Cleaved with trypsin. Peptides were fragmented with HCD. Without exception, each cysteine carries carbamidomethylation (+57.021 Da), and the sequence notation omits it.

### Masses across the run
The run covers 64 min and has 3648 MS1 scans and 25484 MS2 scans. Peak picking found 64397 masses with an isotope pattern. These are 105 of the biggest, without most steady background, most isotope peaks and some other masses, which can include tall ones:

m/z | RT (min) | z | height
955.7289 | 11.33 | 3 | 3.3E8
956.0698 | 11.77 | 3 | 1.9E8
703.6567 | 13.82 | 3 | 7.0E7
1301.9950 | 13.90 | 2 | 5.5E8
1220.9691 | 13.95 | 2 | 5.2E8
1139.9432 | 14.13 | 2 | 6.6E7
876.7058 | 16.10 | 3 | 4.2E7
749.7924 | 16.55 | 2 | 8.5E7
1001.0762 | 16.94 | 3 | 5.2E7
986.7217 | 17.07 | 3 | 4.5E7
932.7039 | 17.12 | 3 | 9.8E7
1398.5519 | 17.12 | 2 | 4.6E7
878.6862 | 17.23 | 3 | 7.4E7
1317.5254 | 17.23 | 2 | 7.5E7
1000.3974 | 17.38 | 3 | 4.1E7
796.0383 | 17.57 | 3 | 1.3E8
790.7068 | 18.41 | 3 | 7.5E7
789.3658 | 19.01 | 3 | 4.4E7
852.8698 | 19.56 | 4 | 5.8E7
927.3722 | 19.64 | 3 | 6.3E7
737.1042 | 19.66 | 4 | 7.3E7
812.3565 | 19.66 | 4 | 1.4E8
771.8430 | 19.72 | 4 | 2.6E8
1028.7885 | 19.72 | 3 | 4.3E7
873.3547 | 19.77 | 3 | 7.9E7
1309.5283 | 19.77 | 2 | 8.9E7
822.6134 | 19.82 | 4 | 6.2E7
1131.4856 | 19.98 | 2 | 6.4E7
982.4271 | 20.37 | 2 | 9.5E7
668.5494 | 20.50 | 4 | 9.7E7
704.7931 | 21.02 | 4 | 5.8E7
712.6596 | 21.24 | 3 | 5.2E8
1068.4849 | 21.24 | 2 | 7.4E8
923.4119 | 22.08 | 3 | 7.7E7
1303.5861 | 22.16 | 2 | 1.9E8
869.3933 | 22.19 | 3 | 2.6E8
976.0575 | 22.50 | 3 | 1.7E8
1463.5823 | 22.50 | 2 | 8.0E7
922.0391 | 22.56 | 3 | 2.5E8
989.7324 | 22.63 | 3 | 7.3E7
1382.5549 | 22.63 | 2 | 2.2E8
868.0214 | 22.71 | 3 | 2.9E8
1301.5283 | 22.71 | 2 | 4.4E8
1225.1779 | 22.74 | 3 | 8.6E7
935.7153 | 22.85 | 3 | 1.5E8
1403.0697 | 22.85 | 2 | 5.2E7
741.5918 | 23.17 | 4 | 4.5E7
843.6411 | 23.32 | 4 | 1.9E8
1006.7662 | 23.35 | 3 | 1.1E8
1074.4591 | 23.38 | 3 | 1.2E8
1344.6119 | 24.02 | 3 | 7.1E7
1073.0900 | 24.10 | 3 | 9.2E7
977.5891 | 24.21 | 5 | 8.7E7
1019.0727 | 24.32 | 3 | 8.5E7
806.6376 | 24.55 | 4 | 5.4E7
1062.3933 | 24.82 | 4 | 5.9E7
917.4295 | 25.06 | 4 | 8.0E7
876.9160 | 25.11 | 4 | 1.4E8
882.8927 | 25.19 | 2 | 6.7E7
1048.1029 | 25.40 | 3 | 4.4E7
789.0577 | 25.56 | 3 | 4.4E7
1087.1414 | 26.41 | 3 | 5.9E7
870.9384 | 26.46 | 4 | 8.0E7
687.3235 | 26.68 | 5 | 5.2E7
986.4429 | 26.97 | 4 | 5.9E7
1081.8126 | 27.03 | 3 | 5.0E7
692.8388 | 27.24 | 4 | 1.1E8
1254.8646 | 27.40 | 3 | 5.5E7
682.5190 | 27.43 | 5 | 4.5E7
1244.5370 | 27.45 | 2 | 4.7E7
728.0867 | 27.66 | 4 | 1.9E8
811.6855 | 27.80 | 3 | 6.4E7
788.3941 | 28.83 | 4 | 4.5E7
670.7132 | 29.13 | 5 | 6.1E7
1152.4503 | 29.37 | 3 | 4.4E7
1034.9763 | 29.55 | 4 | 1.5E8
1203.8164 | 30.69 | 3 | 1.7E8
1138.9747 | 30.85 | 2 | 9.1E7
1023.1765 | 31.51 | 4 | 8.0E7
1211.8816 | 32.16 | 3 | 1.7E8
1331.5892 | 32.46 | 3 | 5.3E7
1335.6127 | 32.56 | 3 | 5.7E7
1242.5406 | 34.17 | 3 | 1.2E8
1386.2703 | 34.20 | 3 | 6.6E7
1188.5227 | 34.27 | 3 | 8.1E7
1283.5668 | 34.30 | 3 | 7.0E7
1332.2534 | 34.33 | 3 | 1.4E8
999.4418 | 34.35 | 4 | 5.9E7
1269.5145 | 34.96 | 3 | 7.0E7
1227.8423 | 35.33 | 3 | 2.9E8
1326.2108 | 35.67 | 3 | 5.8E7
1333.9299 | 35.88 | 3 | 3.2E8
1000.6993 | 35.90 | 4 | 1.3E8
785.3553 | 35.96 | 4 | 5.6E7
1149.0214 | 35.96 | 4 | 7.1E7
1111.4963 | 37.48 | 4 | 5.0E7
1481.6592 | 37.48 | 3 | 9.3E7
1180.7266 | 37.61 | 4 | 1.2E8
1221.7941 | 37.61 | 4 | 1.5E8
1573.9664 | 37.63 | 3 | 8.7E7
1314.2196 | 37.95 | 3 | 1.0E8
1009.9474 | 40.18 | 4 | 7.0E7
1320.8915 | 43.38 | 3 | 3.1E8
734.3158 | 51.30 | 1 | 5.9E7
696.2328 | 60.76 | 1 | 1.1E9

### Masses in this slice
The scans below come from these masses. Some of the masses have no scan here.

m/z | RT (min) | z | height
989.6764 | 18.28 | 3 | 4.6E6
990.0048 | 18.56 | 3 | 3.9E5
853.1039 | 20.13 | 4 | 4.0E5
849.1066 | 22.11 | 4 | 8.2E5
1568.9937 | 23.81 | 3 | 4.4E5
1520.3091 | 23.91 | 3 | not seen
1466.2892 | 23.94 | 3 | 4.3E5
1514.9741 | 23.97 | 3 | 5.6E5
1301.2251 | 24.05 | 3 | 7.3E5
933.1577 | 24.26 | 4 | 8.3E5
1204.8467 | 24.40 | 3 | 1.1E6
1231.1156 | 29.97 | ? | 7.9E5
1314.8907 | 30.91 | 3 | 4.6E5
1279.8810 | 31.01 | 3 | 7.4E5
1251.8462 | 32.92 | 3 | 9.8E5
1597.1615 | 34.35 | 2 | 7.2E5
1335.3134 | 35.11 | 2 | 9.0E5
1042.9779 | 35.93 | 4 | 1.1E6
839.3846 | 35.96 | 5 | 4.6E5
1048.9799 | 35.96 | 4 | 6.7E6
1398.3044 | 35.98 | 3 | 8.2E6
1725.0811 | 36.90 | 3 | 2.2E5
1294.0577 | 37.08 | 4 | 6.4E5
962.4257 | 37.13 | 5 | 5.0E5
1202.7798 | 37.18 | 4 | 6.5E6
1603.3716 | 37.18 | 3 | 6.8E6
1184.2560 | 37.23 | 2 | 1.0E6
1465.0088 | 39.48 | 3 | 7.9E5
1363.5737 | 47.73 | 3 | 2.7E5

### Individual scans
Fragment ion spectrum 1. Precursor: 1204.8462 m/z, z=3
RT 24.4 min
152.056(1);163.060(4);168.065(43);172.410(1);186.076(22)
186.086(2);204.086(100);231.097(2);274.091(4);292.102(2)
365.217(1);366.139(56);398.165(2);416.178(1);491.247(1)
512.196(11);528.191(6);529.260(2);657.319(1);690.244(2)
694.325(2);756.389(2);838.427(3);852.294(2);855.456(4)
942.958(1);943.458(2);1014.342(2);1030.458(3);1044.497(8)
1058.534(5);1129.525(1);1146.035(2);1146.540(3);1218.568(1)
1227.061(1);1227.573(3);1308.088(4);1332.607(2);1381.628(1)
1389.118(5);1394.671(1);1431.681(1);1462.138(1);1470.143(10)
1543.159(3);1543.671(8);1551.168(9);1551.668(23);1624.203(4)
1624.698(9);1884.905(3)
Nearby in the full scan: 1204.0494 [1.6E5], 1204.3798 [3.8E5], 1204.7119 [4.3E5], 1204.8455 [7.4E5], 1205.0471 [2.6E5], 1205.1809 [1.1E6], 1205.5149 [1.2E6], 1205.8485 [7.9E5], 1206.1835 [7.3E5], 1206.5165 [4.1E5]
Proposed peptides:
1) GQTEIQVNCPPAVTENK carrying about 1728 Da of N-glycan of unsettled composition (prob. 90%)
Assigned peaks:
ion	m/z
y4	491.247
y8	855.456
y10	1129.525
b2	186.086
b4	416.178
b5	529.260
b6	657.319
b7	756.389
b9	1030.458
b13	1394.671
y8-NH3	838.427
b4-H2O	398.165
oxonium HexNAc-2H2O	168.065
oxonium HexNAc-H2O	186.076
oxonium HexNAc	204.086
oxonium HexHexNAc	366.139
oxonium HexHexNAcFuc	512.196
oxonium Hex2HexNAc	528.191
Y0(2+)	942.958
Y1(2+)	1044.497
Y2(2+)	1146.035
Y3(2+)	1227.061
Y4(2+)	1308.088
Y5(2+)	1389.118
Y0	1884.905
internal-TE	231.097
internal-PPAV	365.217
Y0(2+) M+1	943.458
Y2(2+) M+1	1146.540
Y3(2+) M+1	1227.573

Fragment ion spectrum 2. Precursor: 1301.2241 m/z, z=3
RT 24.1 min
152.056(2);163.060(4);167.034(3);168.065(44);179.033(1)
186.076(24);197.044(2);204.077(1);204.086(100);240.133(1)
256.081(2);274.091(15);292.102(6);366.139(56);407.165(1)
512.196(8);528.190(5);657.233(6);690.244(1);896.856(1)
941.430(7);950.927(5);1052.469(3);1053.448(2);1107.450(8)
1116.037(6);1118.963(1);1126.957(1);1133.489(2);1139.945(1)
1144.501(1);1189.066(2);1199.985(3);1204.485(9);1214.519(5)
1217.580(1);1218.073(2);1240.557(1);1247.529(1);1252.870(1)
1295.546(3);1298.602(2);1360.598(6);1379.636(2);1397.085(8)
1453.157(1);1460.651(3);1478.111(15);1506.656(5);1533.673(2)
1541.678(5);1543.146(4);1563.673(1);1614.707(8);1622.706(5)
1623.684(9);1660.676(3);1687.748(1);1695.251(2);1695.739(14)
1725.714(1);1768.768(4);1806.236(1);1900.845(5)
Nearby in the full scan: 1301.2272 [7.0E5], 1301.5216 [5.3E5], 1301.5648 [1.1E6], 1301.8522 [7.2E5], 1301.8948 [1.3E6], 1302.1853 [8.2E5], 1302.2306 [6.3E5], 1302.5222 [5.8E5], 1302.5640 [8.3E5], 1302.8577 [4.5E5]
Proposed peptides: unidentified

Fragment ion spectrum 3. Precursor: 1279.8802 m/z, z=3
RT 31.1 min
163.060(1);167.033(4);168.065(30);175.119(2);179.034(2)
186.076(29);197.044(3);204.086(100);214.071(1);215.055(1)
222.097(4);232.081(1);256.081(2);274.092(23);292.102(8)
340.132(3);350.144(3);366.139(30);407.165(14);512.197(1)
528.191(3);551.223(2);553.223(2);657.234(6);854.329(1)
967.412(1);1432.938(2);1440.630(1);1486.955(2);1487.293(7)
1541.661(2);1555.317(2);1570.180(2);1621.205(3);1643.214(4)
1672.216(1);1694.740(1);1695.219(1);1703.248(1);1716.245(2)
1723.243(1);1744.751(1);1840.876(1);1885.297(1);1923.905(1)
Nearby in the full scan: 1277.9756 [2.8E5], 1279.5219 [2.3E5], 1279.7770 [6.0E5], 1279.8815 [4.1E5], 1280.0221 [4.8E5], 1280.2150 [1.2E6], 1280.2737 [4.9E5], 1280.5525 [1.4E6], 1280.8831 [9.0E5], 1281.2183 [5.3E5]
Proposed peptides: none found

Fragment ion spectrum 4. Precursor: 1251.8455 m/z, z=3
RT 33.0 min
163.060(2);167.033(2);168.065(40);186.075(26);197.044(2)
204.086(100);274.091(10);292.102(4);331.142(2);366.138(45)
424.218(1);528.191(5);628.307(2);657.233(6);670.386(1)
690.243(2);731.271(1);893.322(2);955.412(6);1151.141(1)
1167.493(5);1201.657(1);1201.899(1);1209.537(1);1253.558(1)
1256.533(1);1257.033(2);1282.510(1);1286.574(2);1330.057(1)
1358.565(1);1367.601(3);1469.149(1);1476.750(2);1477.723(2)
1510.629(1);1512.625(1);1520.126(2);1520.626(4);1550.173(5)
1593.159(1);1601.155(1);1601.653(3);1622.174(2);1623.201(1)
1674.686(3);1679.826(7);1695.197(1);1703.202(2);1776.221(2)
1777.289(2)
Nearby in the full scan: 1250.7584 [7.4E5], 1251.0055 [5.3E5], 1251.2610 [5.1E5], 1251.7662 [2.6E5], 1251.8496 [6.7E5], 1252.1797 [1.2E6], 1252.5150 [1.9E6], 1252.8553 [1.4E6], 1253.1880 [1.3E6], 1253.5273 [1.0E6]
Proposed peptides:
1) NVTYGTYLDDPDPDDGFNYK plus an N-glycan near 1445 Da; its composition is open (prob. 90%)
Assigned peaks:
ion	m/z
y3	424.218
y5	628.307
y8	955.412
y10	1167.493
y11	1282.510
y13	1510.629
oxonium HexNAc-2H2O	168.065
oxonium HexNAc-H2O	186.075
oxonium HexNAc	204.086
oxonium HexHexNAc	366.138
oxonium Hex2HexNAc	528.191
Y1(2+)	1256.533
Y4(2+)	1520.126
Y5(2+)	1601.155
Y1(2+) M+1	1257.033
Y4(2+) M+1	1520.626
Y5(2+) M+1	1601.653

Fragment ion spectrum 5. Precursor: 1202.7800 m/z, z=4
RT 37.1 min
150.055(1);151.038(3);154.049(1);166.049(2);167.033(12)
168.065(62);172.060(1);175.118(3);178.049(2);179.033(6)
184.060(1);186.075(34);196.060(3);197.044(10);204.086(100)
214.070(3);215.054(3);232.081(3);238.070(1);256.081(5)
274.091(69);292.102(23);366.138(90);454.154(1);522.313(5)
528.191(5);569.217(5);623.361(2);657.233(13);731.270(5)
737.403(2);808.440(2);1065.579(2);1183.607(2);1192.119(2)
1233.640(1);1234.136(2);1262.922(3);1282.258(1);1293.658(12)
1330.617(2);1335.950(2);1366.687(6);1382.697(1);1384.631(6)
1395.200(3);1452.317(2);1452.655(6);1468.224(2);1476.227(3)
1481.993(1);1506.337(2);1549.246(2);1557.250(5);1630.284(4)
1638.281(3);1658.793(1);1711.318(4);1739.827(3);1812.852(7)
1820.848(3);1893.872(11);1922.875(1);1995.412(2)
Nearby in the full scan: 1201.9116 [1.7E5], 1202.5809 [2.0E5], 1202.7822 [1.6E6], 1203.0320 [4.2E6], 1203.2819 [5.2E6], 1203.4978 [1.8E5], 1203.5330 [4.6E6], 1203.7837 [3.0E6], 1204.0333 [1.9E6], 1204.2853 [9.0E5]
Proposed peptides:
1) LGLSFNSISAVDN[Glycan:HexNAc5Hex6Fuc1NeuAc1]GSLANTPHLR (prob. 90%)
Assigned peaks:
ion	m/z
y1	175.118
y4	522.313
y5	623.361
y6	737.403
y7	808.440
y10	1065.579
oxonium HexNAc-2H2O	168.065
oxonium HexNAc-H2O	186.075
oxonium HexNAc	204.086
oxonium NeuAc-H2O	274.091
oxonium NeuAc	292.102
oxonium HexHexNAc	366.138
oxonium Hex2HexNAc	528.191
oxonium HexHexNAcNeuAc	657.233
Y0(2+)	1192.119
Y1(2+)	1293.658
Y1+Fuc(2+)	1366.687
Y2(2+)	1395.200
Y2+Fuc(2+)	1468.224
Y3(2+)	1476.227
Y4(2+)	1557.250
Y5(2+)	1638.281

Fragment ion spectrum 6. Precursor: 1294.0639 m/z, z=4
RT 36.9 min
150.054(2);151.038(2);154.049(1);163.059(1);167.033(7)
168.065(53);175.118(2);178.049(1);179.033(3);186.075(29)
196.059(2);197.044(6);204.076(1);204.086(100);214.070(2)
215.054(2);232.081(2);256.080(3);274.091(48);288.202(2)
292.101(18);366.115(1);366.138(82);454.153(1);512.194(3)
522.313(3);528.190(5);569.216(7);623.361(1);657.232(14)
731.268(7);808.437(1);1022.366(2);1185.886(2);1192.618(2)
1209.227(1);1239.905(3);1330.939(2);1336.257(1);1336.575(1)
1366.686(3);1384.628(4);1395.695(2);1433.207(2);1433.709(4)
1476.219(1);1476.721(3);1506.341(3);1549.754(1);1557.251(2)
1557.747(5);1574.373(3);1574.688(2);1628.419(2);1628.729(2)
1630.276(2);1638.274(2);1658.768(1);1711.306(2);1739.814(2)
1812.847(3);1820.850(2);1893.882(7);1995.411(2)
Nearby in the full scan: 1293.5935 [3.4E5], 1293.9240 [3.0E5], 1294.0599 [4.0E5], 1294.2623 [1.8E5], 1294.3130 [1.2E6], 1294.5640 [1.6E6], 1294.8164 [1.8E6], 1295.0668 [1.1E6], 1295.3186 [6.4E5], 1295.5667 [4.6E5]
Proposed peptides:
1) LGLSFNSISAVDN[Glycan:HexNAc6Hex7Fuc1NeuAc1]GSLANTPHLR (prob. 90%)
Assigned peaks:
ion	m/z
y1	175.118
y2	288.202
y4	522.313
y5	623.361
y7	808.437
oxonium HexNAc-2H2O	168.065
oxonium HexNAc-H2O	186.075
oxonium HexNAc	204.086
oxonium NeuAc-H2O	274.091
oxonium NeuAc	292.101
oxonium HexHexNAc	366.138
oxonium HexHexNAcFuc	512.194
oxonium Hex2HexNAc	528.190
oxonium HexHexNAcNeuAc	657.232
Y1+Fuc(2+)	1366.686
Y3(2+)	1476.219
Y4(2+)	1557.251
Y5(2+)	1638.274
Y3(2+) M+1	1476.721
Y4(2+) M+1	1557.747

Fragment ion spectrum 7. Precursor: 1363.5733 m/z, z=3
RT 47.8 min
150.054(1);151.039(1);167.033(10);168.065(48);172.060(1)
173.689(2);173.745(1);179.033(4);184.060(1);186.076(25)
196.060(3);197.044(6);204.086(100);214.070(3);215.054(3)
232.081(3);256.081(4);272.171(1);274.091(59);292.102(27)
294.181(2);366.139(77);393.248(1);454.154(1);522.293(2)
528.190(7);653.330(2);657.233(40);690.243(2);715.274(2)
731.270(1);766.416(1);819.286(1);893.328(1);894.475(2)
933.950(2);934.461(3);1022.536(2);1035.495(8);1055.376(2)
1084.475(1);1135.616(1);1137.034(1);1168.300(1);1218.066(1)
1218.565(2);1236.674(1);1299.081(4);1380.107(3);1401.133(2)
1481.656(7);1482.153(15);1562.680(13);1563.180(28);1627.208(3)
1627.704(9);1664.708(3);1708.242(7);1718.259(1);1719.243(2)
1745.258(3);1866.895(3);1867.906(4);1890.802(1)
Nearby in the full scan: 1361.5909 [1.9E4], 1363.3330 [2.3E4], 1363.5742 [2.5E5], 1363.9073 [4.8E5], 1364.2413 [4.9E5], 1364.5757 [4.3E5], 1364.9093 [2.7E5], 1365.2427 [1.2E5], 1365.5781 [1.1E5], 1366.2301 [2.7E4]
Proposed peptides:
1) LGACNDTLQQLMEVFK with an N-glycan of about 2222 Da, composition not settled (prob. 90%)
Assigned peaks:
ion	m/z
y2	294.181
y3	393.248
y4	522.293
y5	653.330
y6	766.416
y7	894.475
y8	1022.536
y9	1135.616
y10	1236.674
b7-NH3	715.274
b10-NH3	1084.475
oxonium HexNAc-2H2O	168.065
oxonium HexNAc-H2O	186.076
oxonium HexNAc	204.086
oxonium NeuAc-H2O	274.091
oxonium NeuAc	292.102
oxonium HexHexNAc	366.139
oxonium Hex2HexNAc	528.190
oxonium HexHexNAcNeuAc	657.233
Y0(2+)	933.950
Y1(2+)	1035.495
Y2(2+)	1137.034
Y3(2+)	1218.066
Y4(2+)	1299.081
Y5(2+)	1380.107
Y0	1866.895
Y3(2+) M+1	1218.565
Y0 M+1	1867.906

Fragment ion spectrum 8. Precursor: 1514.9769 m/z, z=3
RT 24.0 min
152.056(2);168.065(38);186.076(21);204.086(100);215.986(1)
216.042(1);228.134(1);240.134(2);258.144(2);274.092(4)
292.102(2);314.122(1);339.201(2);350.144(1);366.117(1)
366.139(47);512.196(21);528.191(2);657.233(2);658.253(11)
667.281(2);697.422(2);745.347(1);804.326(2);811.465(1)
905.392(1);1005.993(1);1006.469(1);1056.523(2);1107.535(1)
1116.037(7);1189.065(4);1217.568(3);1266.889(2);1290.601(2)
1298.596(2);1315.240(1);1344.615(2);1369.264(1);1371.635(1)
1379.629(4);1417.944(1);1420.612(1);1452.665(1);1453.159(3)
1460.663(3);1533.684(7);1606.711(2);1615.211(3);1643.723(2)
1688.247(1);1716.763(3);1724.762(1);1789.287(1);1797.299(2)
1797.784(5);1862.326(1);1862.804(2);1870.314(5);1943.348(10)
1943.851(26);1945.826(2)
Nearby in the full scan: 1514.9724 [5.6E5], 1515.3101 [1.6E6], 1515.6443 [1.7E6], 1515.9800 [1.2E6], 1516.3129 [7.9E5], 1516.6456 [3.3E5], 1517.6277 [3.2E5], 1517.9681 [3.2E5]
Proposed peptides:
1) VASVININPNTTHSTGSCR carrying about 2515 Da of N-glycan of unsettled composition (prob. 90%)
Assigned peaks:
ion	m/z
y6	667.281
y8	905.392
b3	258.144
b7	697.422
b8	811.465
b3-H2O	240.134
b4-H2O	339.201
oxonium HexNAc-2H2O	168.065
oxonium HexNAc-H2O	186.076
oxonium HexNAc	204.086
oxonium HexHexNAc	366.139
oxonium Hex2HexNAc	528.191
Y1(2+)	1116.037
Y2(2+)	1217.568
Y3(2+)	1298.596
Y4(2+)	1379.629
Y5(2+)	1460.663
internal-IN	228.134

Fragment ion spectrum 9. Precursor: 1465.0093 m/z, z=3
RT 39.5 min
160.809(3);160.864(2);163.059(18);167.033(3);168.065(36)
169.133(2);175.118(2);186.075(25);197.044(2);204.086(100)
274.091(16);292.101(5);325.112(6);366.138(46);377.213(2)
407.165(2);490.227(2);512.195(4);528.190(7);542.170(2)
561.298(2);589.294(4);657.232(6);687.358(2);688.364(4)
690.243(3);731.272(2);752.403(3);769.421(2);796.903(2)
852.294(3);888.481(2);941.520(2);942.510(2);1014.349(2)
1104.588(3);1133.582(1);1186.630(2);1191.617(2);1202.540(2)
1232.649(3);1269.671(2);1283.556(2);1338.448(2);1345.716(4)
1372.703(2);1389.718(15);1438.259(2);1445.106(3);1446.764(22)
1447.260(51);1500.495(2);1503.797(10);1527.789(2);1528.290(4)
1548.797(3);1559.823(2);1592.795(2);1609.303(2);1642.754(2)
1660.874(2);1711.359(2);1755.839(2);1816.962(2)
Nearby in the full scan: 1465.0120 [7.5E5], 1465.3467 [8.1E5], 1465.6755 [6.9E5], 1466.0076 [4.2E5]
Proposed peptides: unidentified

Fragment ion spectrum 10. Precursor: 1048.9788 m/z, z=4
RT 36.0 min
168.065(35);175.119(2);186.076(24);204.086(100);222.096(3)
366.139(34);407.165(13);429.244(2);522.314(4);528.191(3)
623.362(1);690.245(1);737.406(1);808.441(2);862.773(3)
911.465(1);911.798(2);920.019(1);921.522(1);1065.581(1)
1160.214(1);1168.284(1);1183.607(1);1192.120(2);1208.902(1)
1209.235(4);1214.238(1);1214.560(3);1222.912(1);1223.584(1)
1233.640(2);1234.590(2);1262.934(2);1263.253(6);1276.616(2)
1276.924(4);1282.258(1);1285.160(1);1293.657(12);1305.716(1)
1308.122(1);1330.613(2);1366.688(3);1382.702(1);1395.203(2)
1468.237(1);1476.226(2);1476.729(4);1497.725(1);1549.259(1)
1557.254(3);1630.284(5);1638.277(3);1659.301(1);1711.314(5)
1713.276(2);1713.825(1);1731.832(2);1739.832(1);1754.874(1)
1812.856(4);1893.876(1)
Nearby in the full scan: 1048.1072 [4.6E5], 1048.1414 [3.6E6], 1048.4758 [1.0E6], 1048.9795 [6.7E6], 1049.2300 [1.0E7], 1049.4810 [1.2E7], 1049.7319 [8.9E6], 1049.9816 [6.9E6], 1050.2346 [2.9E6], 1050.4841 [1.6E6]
Proposed peptides:
1) LGLSFNSISAVDN[Glycan:HexNAc5Hex4Fuc1]GSLANTPHLR (prob. 90%)
Assigned peaks:
ion	m/z
y1	175.119
y4	522.314
y5	623.362
y6	737.406
y7	808.441
y8	921.522
y10	1065.581
oxonium HexNAc-2H2O	168.065
oxonium HexNAc-H2O	186.076
oxonium HexNAc	204.086
oxonium HexHexNAc	366.139
oxonium Hex2HexNAc	528.191
Y1(3+)	862.773
Y1+Fuc(3+)	911.465
Y0(2+)	1192.120
Y1(2+)	1293.657
Y1+Fuc(2+)	1366.688
Y2(2+)	1395.203
Y2+Fuc(2+)	1468.237
Y3(2+)	1476.226
Y4(2+)	1557.254
Y5(2+)	1638.277
Y1+Fuc(3+) M+1	911.798
Y3(2+) M+1	1476.729

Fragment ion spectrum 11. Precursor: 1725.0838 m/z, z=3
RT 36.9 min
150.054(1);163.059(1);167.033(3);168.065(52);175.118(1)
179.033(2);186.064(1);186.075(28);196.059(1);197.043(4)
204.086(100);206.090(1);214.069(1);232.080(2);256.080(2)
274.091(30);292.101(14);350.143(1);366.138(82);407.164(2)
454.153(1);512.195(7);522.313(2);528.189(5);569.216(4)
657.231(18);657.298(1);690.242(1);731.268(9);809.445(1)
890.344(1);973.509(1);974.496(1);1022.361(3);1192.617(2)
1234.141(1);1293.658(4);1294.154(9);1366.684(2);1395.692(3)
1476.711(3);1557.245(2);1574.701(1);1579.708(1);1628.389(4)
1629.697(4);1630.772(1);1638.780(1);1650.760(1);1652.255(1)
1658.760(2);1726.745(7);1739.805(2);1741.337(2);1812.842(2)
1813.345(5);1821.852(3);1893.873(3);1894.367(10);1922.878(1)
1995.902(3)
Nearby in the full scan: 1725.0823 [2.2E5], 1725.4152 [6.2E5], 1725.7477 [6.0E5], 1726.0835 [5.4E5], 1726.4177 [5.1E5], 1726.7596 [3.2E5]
Proposed peptides: no confident match

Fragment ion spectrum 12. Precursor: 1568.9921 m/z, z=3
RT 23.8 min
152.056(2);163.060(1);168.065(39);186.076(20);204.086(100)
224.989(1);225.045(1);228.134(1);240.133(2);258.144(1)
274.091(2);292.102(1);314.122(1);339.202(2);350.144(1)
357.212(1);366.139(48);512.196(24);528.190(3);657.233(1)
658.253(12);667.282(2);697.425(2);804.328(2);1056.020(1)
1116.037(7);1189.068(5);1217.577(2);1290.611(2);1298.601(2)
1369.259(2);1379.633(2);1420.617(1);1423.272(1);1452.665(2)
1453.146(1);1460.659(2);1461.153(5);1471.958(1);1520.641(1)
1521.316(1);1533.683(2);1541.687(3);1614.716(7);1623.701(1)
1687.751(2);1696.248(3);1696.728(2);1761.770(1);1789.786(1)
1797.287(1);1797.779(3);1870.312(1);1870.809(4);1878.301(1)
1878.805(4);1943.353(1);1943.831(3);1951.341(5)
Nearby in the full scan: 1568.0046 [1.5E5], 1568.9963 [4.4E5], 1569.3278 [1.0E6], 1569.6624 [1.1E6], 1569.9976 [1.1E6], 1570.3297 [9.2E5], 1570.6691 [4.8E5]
Proposed peptides:
1) VASVININPN[Glycan:HexNAc4Hex7Fuc1NeuAc2]TTHSTGSCR via the M+2 peak (prob. 90%)
Assigned peaks:
ion	m/z
y6	667.282
b3	258.144
b4	357.212
b7	697.425
b3-H2O	240.133
b4-H2O	339.202
oxonium HexNAc-2H2O	168.065
oxonium HexNAc-H2O	186.076
oxonium HexNAc	204.086
oxonium NeuAc-H2O	274.091
oxonium NeuAc	292.102
oxonium HexHexNAc	366.139
oxonium HexHexNAcFuc	512.196
oxonium Hex2HexNAc	528.190
oxonium HexHexNAcNeuAc	657.233
Y1(2+)	1116.037
Y1+Fuc(2+)	1189.068
Y2(2+)	1217.577
Y2+Fuc(2+)	1290.611
Y3(2+)	1298.601
Y4(2+)	1379.633
Y5(2+)	1460.659
internal-IN	228.134
Y5(2+) M+1	1461.153

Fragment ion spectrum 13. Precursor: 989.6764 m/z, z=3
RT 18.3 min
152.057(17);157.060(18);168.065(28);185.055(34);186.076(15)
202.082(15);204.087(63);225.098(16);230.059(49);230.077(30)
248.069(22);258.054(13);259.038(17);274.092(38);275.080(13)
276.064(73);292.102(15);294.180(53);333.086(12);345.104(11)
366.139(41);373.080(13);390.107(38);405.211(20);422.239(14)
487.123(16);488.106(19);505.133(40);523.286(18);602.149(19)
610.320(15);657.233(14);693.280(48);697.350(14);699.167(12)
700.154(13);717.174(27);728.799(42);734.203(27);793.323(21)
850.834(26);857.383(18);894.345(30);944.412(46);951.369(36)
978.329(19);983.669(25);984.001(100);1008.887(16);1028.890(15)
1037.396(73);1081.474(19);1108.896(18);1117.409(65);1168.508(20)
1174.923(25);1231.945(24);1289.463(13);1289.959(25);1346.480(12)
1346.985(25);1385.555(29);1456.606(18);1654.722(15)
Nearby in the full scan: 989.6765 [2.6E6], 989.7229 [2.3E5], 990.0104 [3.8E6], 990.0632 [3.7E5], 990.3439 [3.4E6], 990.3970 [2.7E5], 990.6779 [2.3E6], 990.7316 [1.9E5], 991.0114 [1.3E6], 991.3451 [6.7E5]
Proposed peptides:
1) CDNDNDCGDNSDEAGCSHSCSSTQFK (prob. 99%)
Assigned peaks:
ion	m/z
y2	294.180
y3	422.239
y4	523.286
y5	610.320
y6	697.350
y7	857.383
y8	944.412
y9	1081.474
y10	1168.508
y12	1385.555
y12(2+)	693.280
y13(2+)	728.799
y14(2+)	793.323
y15(2+)	850.834
y16(2+)	894.345
y17(2+)	951.369
y18(2+)	1008.887
y19(2+)	1037.396
y20(2+)	1117.409
y21(2+)	1174.923
y22(2+)	1231.945
y23(2+)	1289.463
y24(2+)	1346.480
b2	276.064
b3	390.107
b4	505.133
b6	734.203
y3-NH3	405.211
y19-NH3(2+)	1028.890
y20-NH3(2+)	1108.896
b2-H2O	258.054
b3-NH3	373.080
b4-H2O	487.123
b4-NH3	488.106
b5-NH3	602.149
b6-NH3	717.174
a2	248.069
p-H2O(3+)	983.669
p-NH3(3+)	984.001
internal-NS	202.082
internal-SH	225.098
internal-DN	230.077
internal-DCG	333.086
internal-DND	345.104
y23(2+) M+1	1289.959
y24(2+) M+1	1346.985

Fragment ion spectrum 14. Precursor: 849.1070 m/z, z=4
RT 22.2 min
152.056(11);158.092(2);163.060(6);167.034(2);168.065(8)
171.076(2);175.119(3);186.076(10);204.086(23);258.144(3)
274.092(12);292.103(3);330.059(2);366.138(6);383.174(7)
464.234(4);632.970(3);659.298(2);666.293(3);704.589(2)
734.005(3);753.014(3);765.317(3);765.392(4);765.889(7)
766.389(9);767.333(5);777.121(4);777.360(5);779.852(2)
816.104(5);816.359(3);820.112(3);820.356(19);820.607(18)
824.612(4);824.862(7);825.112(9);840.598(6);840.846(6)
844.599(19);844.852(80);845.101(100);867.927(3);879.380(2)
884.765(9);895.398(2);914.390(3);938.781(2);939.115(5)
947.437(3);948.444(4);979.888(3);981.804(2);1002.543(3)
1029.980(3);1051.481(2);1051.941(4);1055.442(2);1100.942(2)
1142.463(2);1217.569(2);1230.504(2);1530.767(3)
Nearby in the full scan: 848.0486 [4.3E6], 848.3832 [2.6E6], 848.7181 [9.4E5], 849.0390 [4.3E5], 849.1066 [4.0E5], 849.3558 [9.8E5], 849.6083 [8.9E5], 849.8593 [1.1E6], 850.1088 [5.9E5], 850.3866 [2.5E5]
Proposed peptides:
1) QMS[Phospho]VKGDGGITHSEEIN[Deamidated]GKDSSCQTSDSTEK (prob. 90%)
Assigned peaks:
ion	m/z
y4	464.234
y6	666.293
y7	767.333
y8	895.398
y9	1055.442
y10	1142.463
y14(2+)	765.317
y16(2+)	879.380
y19(2+)	1051.941
y2-H2O	258.144
p-H3PO4(4+)	824.612
p-H2O(4+)	844.599
p-NH3(4+)	844.852
p-H3PO4(4+) M+1	824.862
p-H3PO4(4+) M+2	825.112
p-NH3(4+) M+1	845.101

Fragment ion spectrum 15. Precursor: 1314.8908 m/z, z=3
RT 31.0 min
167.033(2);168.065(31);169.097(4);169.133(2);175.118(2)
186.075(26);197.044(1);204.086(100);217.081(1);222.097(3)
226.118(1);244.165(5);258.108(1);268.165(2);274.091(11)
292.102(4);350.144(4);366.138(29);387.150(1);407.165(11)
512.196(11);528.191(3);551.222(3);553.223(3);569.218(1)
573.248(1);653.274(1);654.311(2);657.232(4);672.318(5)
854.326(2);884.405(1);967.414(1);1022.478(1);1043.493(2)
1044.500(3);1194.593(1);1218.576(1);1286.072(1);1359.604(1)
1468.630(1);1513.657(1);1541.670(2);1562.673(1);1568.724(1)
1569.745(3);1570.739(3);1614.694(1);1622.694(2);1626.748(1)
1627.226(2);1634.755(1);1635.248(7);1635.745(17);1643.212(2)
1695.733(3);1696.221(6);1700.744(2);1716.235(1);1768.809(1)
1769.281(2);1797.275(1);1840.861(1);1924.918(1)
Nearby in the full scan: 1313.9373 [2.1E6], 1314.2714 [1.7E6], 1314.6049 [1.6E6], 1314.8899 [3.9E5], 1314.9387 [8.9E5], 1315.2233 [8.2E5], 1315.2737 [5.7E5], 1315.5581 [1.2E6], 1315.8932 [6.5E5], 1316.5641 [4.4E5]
Proposed peptides:
1) YLPVN[Glycan:HexNAc5Hex4Fuc1NeuAc1]SSLLTSDCSER via the M+1 peak (prob. 90%)
Assigned peaks:
ion	m/z
y1	175.118
y4	551.222
y7	854.326
y8	967.414
oxonium HexNAc-2H2O	168.065
oxonium HexNAc-H2O	186.075
oxonium HexNAc	204.086
oxonium NeuAc-H2O	274.091
oxonium NeuAc	292.102
oxonium HexHexNAc	366.138
oxonium HexHexNAcFuc	512.196
oxonium Hex2HexNAc	528.191
oxonium HexHexNAcNeuAc	657.232
Y1(2+)	1022.478
Y4(2+)	1286.072
Y0	1840.861
internal-SE	217.081

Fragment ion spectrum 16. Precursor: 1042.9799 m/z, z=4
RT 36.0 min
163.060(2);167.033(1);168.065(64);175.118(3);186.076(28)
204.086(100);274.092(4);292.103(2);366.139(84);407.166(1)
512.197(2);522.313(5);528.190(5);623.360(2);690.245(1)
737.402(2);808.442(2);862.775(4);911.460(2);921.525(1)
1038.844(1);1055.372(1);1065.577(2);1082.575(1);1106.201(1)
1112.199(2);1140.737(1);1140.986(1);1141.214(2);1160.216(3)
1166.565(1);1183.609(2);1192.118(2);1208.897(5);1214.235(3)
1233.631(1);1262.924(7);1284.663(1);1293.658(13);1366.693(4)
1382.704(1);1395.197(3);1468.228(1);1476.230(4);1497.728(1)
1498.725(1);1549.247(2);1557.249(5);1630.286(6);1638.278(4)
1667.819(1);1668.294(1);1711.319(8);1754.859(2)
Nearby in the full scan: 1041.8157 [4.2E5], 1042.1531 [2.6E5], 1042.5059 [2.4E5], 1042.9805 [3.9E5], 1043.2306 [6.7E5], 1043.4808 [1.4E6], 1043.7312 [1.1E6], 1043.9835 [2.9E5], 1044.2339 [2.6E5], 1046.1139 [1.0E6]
Proposed peptides:
1) LGLSFNSISAVDNGSLANTPHLR carrying about 1785 Da of N-glycan of unsettled composition, taking the precursor as the M+1 isotope peak (prob. 90%)
Assigned peaks:
ion	m/z
y1	175.118
y4	522.313
y5	623.360
y6	737.402
y7	808.442
y8	921.525
y10	1065.577
oxonium HexNAc-2H2O	168.065
oxonium HexNAc-H2O	186.076
oxonium HexNAc	204.086
oxonium HexHexNAc	366.139
oxonium Hex2HexNAc	528.190
Y1(3+)	862.775
Y0(2+)	1192.118
Y1(2+)	1293.658
Y2(2+)	1395.197
Y3(2+)	1476.230
Y4(2+)	1557.249
Y5(2+)	1638.278

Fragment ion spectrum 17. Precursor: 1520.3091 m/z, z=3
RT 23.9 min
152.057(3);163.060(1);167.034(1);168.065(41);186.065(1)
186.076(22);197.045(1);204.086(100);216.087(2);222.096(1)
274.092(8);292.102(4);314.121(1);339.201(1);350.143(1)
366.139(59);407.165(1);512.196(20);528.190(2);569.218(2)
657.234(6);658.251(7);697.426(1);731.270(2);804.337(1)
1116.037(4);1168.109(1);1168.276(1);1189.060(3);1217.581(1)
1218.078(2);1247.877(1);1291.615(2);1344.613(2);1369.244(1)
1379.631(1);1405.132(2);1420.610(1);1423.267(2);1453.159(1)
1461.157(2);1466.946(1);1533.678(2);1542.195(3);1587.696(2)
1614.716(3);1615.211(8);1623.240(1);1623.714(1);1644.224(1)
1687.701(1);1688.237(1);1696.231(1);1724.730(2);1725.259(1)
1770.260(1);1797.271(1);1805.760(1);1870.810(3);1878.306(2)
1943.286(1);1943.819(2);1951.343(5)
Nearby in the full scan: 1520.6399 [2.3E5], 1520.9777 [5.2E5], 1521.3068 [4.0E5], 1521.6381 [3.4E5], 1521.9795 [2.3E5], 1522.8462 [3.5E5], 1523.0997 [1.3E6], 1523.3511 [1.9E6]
Proposed peptides: no confident match

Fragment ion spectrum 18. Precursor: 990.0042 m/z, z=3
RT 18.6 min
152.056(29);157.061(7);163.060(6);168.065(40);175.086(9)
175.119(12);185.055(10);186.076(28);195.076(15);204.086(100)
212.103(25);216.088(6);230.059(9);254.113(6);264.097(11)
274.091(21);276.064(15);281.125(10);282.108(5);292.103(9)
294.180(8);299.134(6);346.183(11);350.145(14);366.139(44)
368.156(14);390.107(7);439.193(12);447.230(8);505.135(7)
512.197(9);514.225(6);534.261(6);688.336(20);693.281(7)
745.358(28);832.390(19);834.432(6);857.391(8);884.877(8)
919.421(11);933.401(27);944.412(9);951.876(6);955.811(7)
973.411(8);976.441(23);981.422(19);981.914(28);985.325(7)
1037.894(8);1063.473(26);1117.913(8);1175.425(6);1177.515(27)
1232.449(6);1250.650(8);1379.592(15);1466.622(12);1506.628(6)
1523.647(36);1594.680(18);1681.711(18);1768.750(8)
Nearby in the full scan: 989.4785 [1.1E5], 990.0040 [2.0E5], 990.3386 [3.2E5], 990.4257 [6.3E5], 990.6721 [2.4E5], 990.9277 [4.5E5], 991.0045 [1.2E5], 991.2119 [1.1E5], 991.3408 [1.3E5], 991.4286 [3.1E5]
Relative to scan 13, this peptide measures about 0.98 Da heavier. Shared peaks include that scan's b2, b3, b4, y2, y7, y8 and y12(2+). Moved by the same mass, divided by the ion's charge: that scan's y17(2+) to 951.876, y19(2+) to 1037.894, y20(2+) to 1117.913, y21(2+) to 1175.425, y22(2+) to 1232.449.
Proposed peptides:
1) CDNDNDCGDN[Deamidated]SDEAGCSHSCSSTQFK (prob. 80%)
Assigned peaks:
ion	m/z
y2	294.180
y7	857.391
y8	944.412
y12(2+)	693.281
y17(2+)	951.876
y19(2+)	1037.894
y20(2+)	1117.913
y21(2+)	1175.425
y22(2+)	1232.449
b2	276.064
b3	390.107
b4	505.135
y9-H2O	1063.473

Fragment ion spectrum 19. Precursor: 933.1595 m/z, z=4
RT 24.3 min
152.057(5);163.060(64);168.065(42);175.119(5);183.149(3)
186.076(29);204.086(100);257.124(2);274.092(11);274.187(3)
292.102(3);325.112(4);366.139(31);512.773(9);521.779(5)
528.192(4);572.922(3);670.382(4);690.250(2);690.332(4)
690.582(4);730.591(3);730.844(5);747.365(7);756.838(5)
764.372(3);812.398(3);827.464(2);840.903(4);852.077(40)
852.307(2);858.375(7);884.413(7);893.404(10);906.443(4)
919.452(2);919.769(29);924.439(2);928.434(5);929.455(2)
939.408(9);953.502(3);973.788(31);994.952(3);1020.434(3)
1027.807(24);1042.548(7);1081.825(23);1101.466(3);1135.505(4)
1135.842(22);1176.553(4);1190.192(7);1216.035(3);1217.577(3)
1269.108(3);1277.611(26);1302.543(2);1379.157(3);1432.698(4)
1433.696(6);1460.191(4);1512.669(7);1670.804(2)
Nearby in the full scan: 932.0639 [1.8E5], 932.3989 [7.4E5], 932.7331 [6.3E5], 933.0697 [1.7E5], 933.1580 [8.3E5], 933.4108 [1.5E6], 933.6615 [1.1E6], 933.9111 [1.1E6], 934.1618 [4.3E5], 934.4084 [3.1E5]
Proposed peptides: unassigned

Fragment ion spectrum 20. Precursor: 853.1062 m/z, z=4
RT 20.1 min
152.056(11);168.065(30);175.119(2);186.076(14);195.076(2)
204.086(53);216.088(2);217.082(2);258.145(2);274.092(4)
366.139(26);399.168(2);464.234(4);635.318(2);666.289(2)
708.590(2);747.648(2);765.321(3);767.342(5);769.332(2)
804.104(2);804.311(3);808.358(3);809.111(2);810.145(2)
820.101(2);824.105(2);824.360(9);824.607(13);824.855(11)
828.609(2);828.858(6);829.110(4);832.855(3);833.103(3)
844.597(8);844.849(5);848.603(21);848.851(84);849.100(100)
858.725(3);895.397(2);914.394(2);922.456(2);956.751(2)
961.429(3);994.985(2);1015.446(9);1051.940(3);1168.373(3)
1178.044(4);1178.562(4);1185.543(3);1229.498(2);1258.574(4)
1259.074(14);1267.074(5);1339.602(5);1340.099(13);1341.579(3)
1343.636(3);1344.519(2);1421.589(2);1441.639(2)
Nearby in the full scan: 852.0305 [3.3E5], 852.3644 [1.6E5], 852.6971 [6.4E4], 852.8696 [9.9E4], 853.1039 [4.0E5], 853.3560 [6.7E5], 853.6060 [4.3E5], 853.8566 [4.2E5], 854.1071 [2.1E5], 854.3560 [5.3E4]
Relative to scan 14, the neutral mass is about 16.00 Da heavier. The peaks in common include scan 14's y4, y6, y7, y8, y14(2+) and y19(2+).
Proposed peptides:
1) QM[Oxidation]S[Phospho]VKGDGGITHSEEIN[Deamidated]GKDSSCQTSDSTEK (prob. 90%)
Assigned peaks:
ion	m/z
y4	464.234
y6	666.289
y7	767.342
y8	895.397
y11	1229.498
y12	1344.519
y14(2+)	765.321
y19(2+)	1051.940
y27(3+)	956.751
y2-H2O	258.145
p-H3PO4(4+)	828.609
p-H2O(4+)	848.603
p-NH3(4+)	848.851
p-H3PO4(4+) M+1	828.858
p-H3PO4(4+) M+2	829.110
p-NH3(4+) M+1	849.100

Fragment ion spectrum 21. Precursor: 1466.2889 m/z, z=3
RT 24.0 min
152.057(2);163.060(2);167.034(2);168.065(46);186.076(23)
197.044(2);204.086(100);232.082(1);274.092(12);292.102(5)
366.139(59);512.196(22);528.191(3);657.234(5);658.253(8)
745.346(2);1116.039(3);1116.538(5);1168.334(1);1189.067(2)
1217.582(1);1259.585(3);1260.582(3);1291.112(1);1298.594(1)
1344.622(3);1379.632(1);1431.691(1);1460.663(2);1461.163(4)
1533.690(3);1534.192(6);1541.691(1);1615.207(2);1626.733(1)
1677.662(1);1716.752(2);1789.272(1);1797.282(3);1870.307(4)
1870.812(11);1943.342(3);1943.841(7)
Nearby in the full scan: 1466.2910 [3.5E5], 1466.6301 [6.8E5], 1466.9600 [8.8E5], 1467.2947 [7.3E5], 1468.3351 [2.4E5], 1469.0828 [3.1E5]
Proposed peptides: no peptide assigned

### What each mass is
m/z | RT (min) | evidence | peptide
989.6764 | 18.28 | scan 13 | CDNDNDCGDNSDEAGCSHSCSSTQFK
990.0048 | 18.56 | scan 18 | CDNDNDCGDN[Deamidated]SDEAGCSHSCSSTQFK (uncertain)
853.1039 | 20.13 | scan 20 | QM[Oxidation]S[Phospho]VKGDGGITHSEEIN[Deamidated]GKDSSCQTSDSTEK
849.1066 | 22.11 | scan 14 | QMS[Phospho]VKGDGGITHSEEIN[Deamidated]GKDSSCQTSDSTEK
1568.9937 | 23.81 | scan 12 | VASVININPN[Glycan:HexNAc4Hex7Fuc1NeuAc2]TTHSTGSCR via the M+2 peak
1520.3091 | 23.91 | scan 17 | unassigned
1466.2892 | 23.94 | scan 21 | unassigned
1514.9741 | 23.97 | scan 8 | VASVININPNTTHSTGSCR carrying about 2515 Da of N-glycan of unsettled composition
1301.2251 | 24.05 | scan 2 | unassigned
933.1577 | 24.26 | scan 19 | unassigned
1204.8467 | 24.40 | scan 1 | GQTEIQVNCPPAVTENK, glycosylated (about 1728 Da of glycan, composition uncertain)
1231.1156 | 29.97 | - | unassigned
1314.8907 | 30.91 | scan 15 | YLPVN[Glycan:HexNAc5Hex4Fuc1NeuAc1]SSLLTSDCSER via the M+1 peak
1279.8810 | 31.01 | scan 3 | unassigned
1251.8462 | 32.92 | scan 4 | NVTYGTYLDDPDPDDGFNYK plus an N-glycan near 1445 Da; its composition is open
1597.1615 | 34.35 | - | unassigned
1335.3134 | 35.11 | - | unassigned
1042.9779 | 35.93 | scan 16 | LGLSFNSISAVDNGSLANTPHLR, glycosylated (about 1785 Da of glycan, composition uncertain), taking the precursor as the M+1 isotope peak
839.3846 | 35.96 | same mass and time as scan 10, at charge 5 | LGLSFNSISAVDN[Glycan:HexNAc5Hex4Fuc1]GSLANTPHLR
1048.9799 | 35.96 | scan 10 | LGLSFNSISAVDN[Glycan:HexNAc5Hex4Fuc1]GSLANTPHLR
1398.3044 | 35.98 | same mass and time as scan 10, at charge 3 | LGLSFNSISAVDN[Glycan:HexNAc5Hex4Fuc1]GSLANTPHLR
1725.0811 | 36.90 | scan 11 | unassigned
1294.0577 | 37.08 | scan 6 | LGLSFNSISAVDN[Glycan:HexNAc6Hex7Fuc1NeuAc1]GSLANTPHLR
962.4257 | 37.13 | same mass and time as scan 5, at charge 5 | LGLSFNSISAVDN[Glycan:HexNAc5Hex6Fuc1NeuAc1]GSLANTPHLR
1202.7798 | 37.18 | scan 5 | LGLSFNSISAVDN[Glycan:HexNAc5Hex6Fuc1NeuAc1]GSLANTPHLR
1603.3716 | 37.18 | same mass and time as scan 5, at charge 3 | LGLSFNSISAVDN[Glycan:HexNAc5Hex6Fuc1NeuAc1]GSLANTPHLR
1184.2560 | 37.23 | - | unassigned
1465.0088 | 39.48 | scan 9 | unassigned
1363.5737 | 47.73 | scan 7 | LGACNDTLQQLMEVFK plus an N-glycan near 2222 Da; its composition is open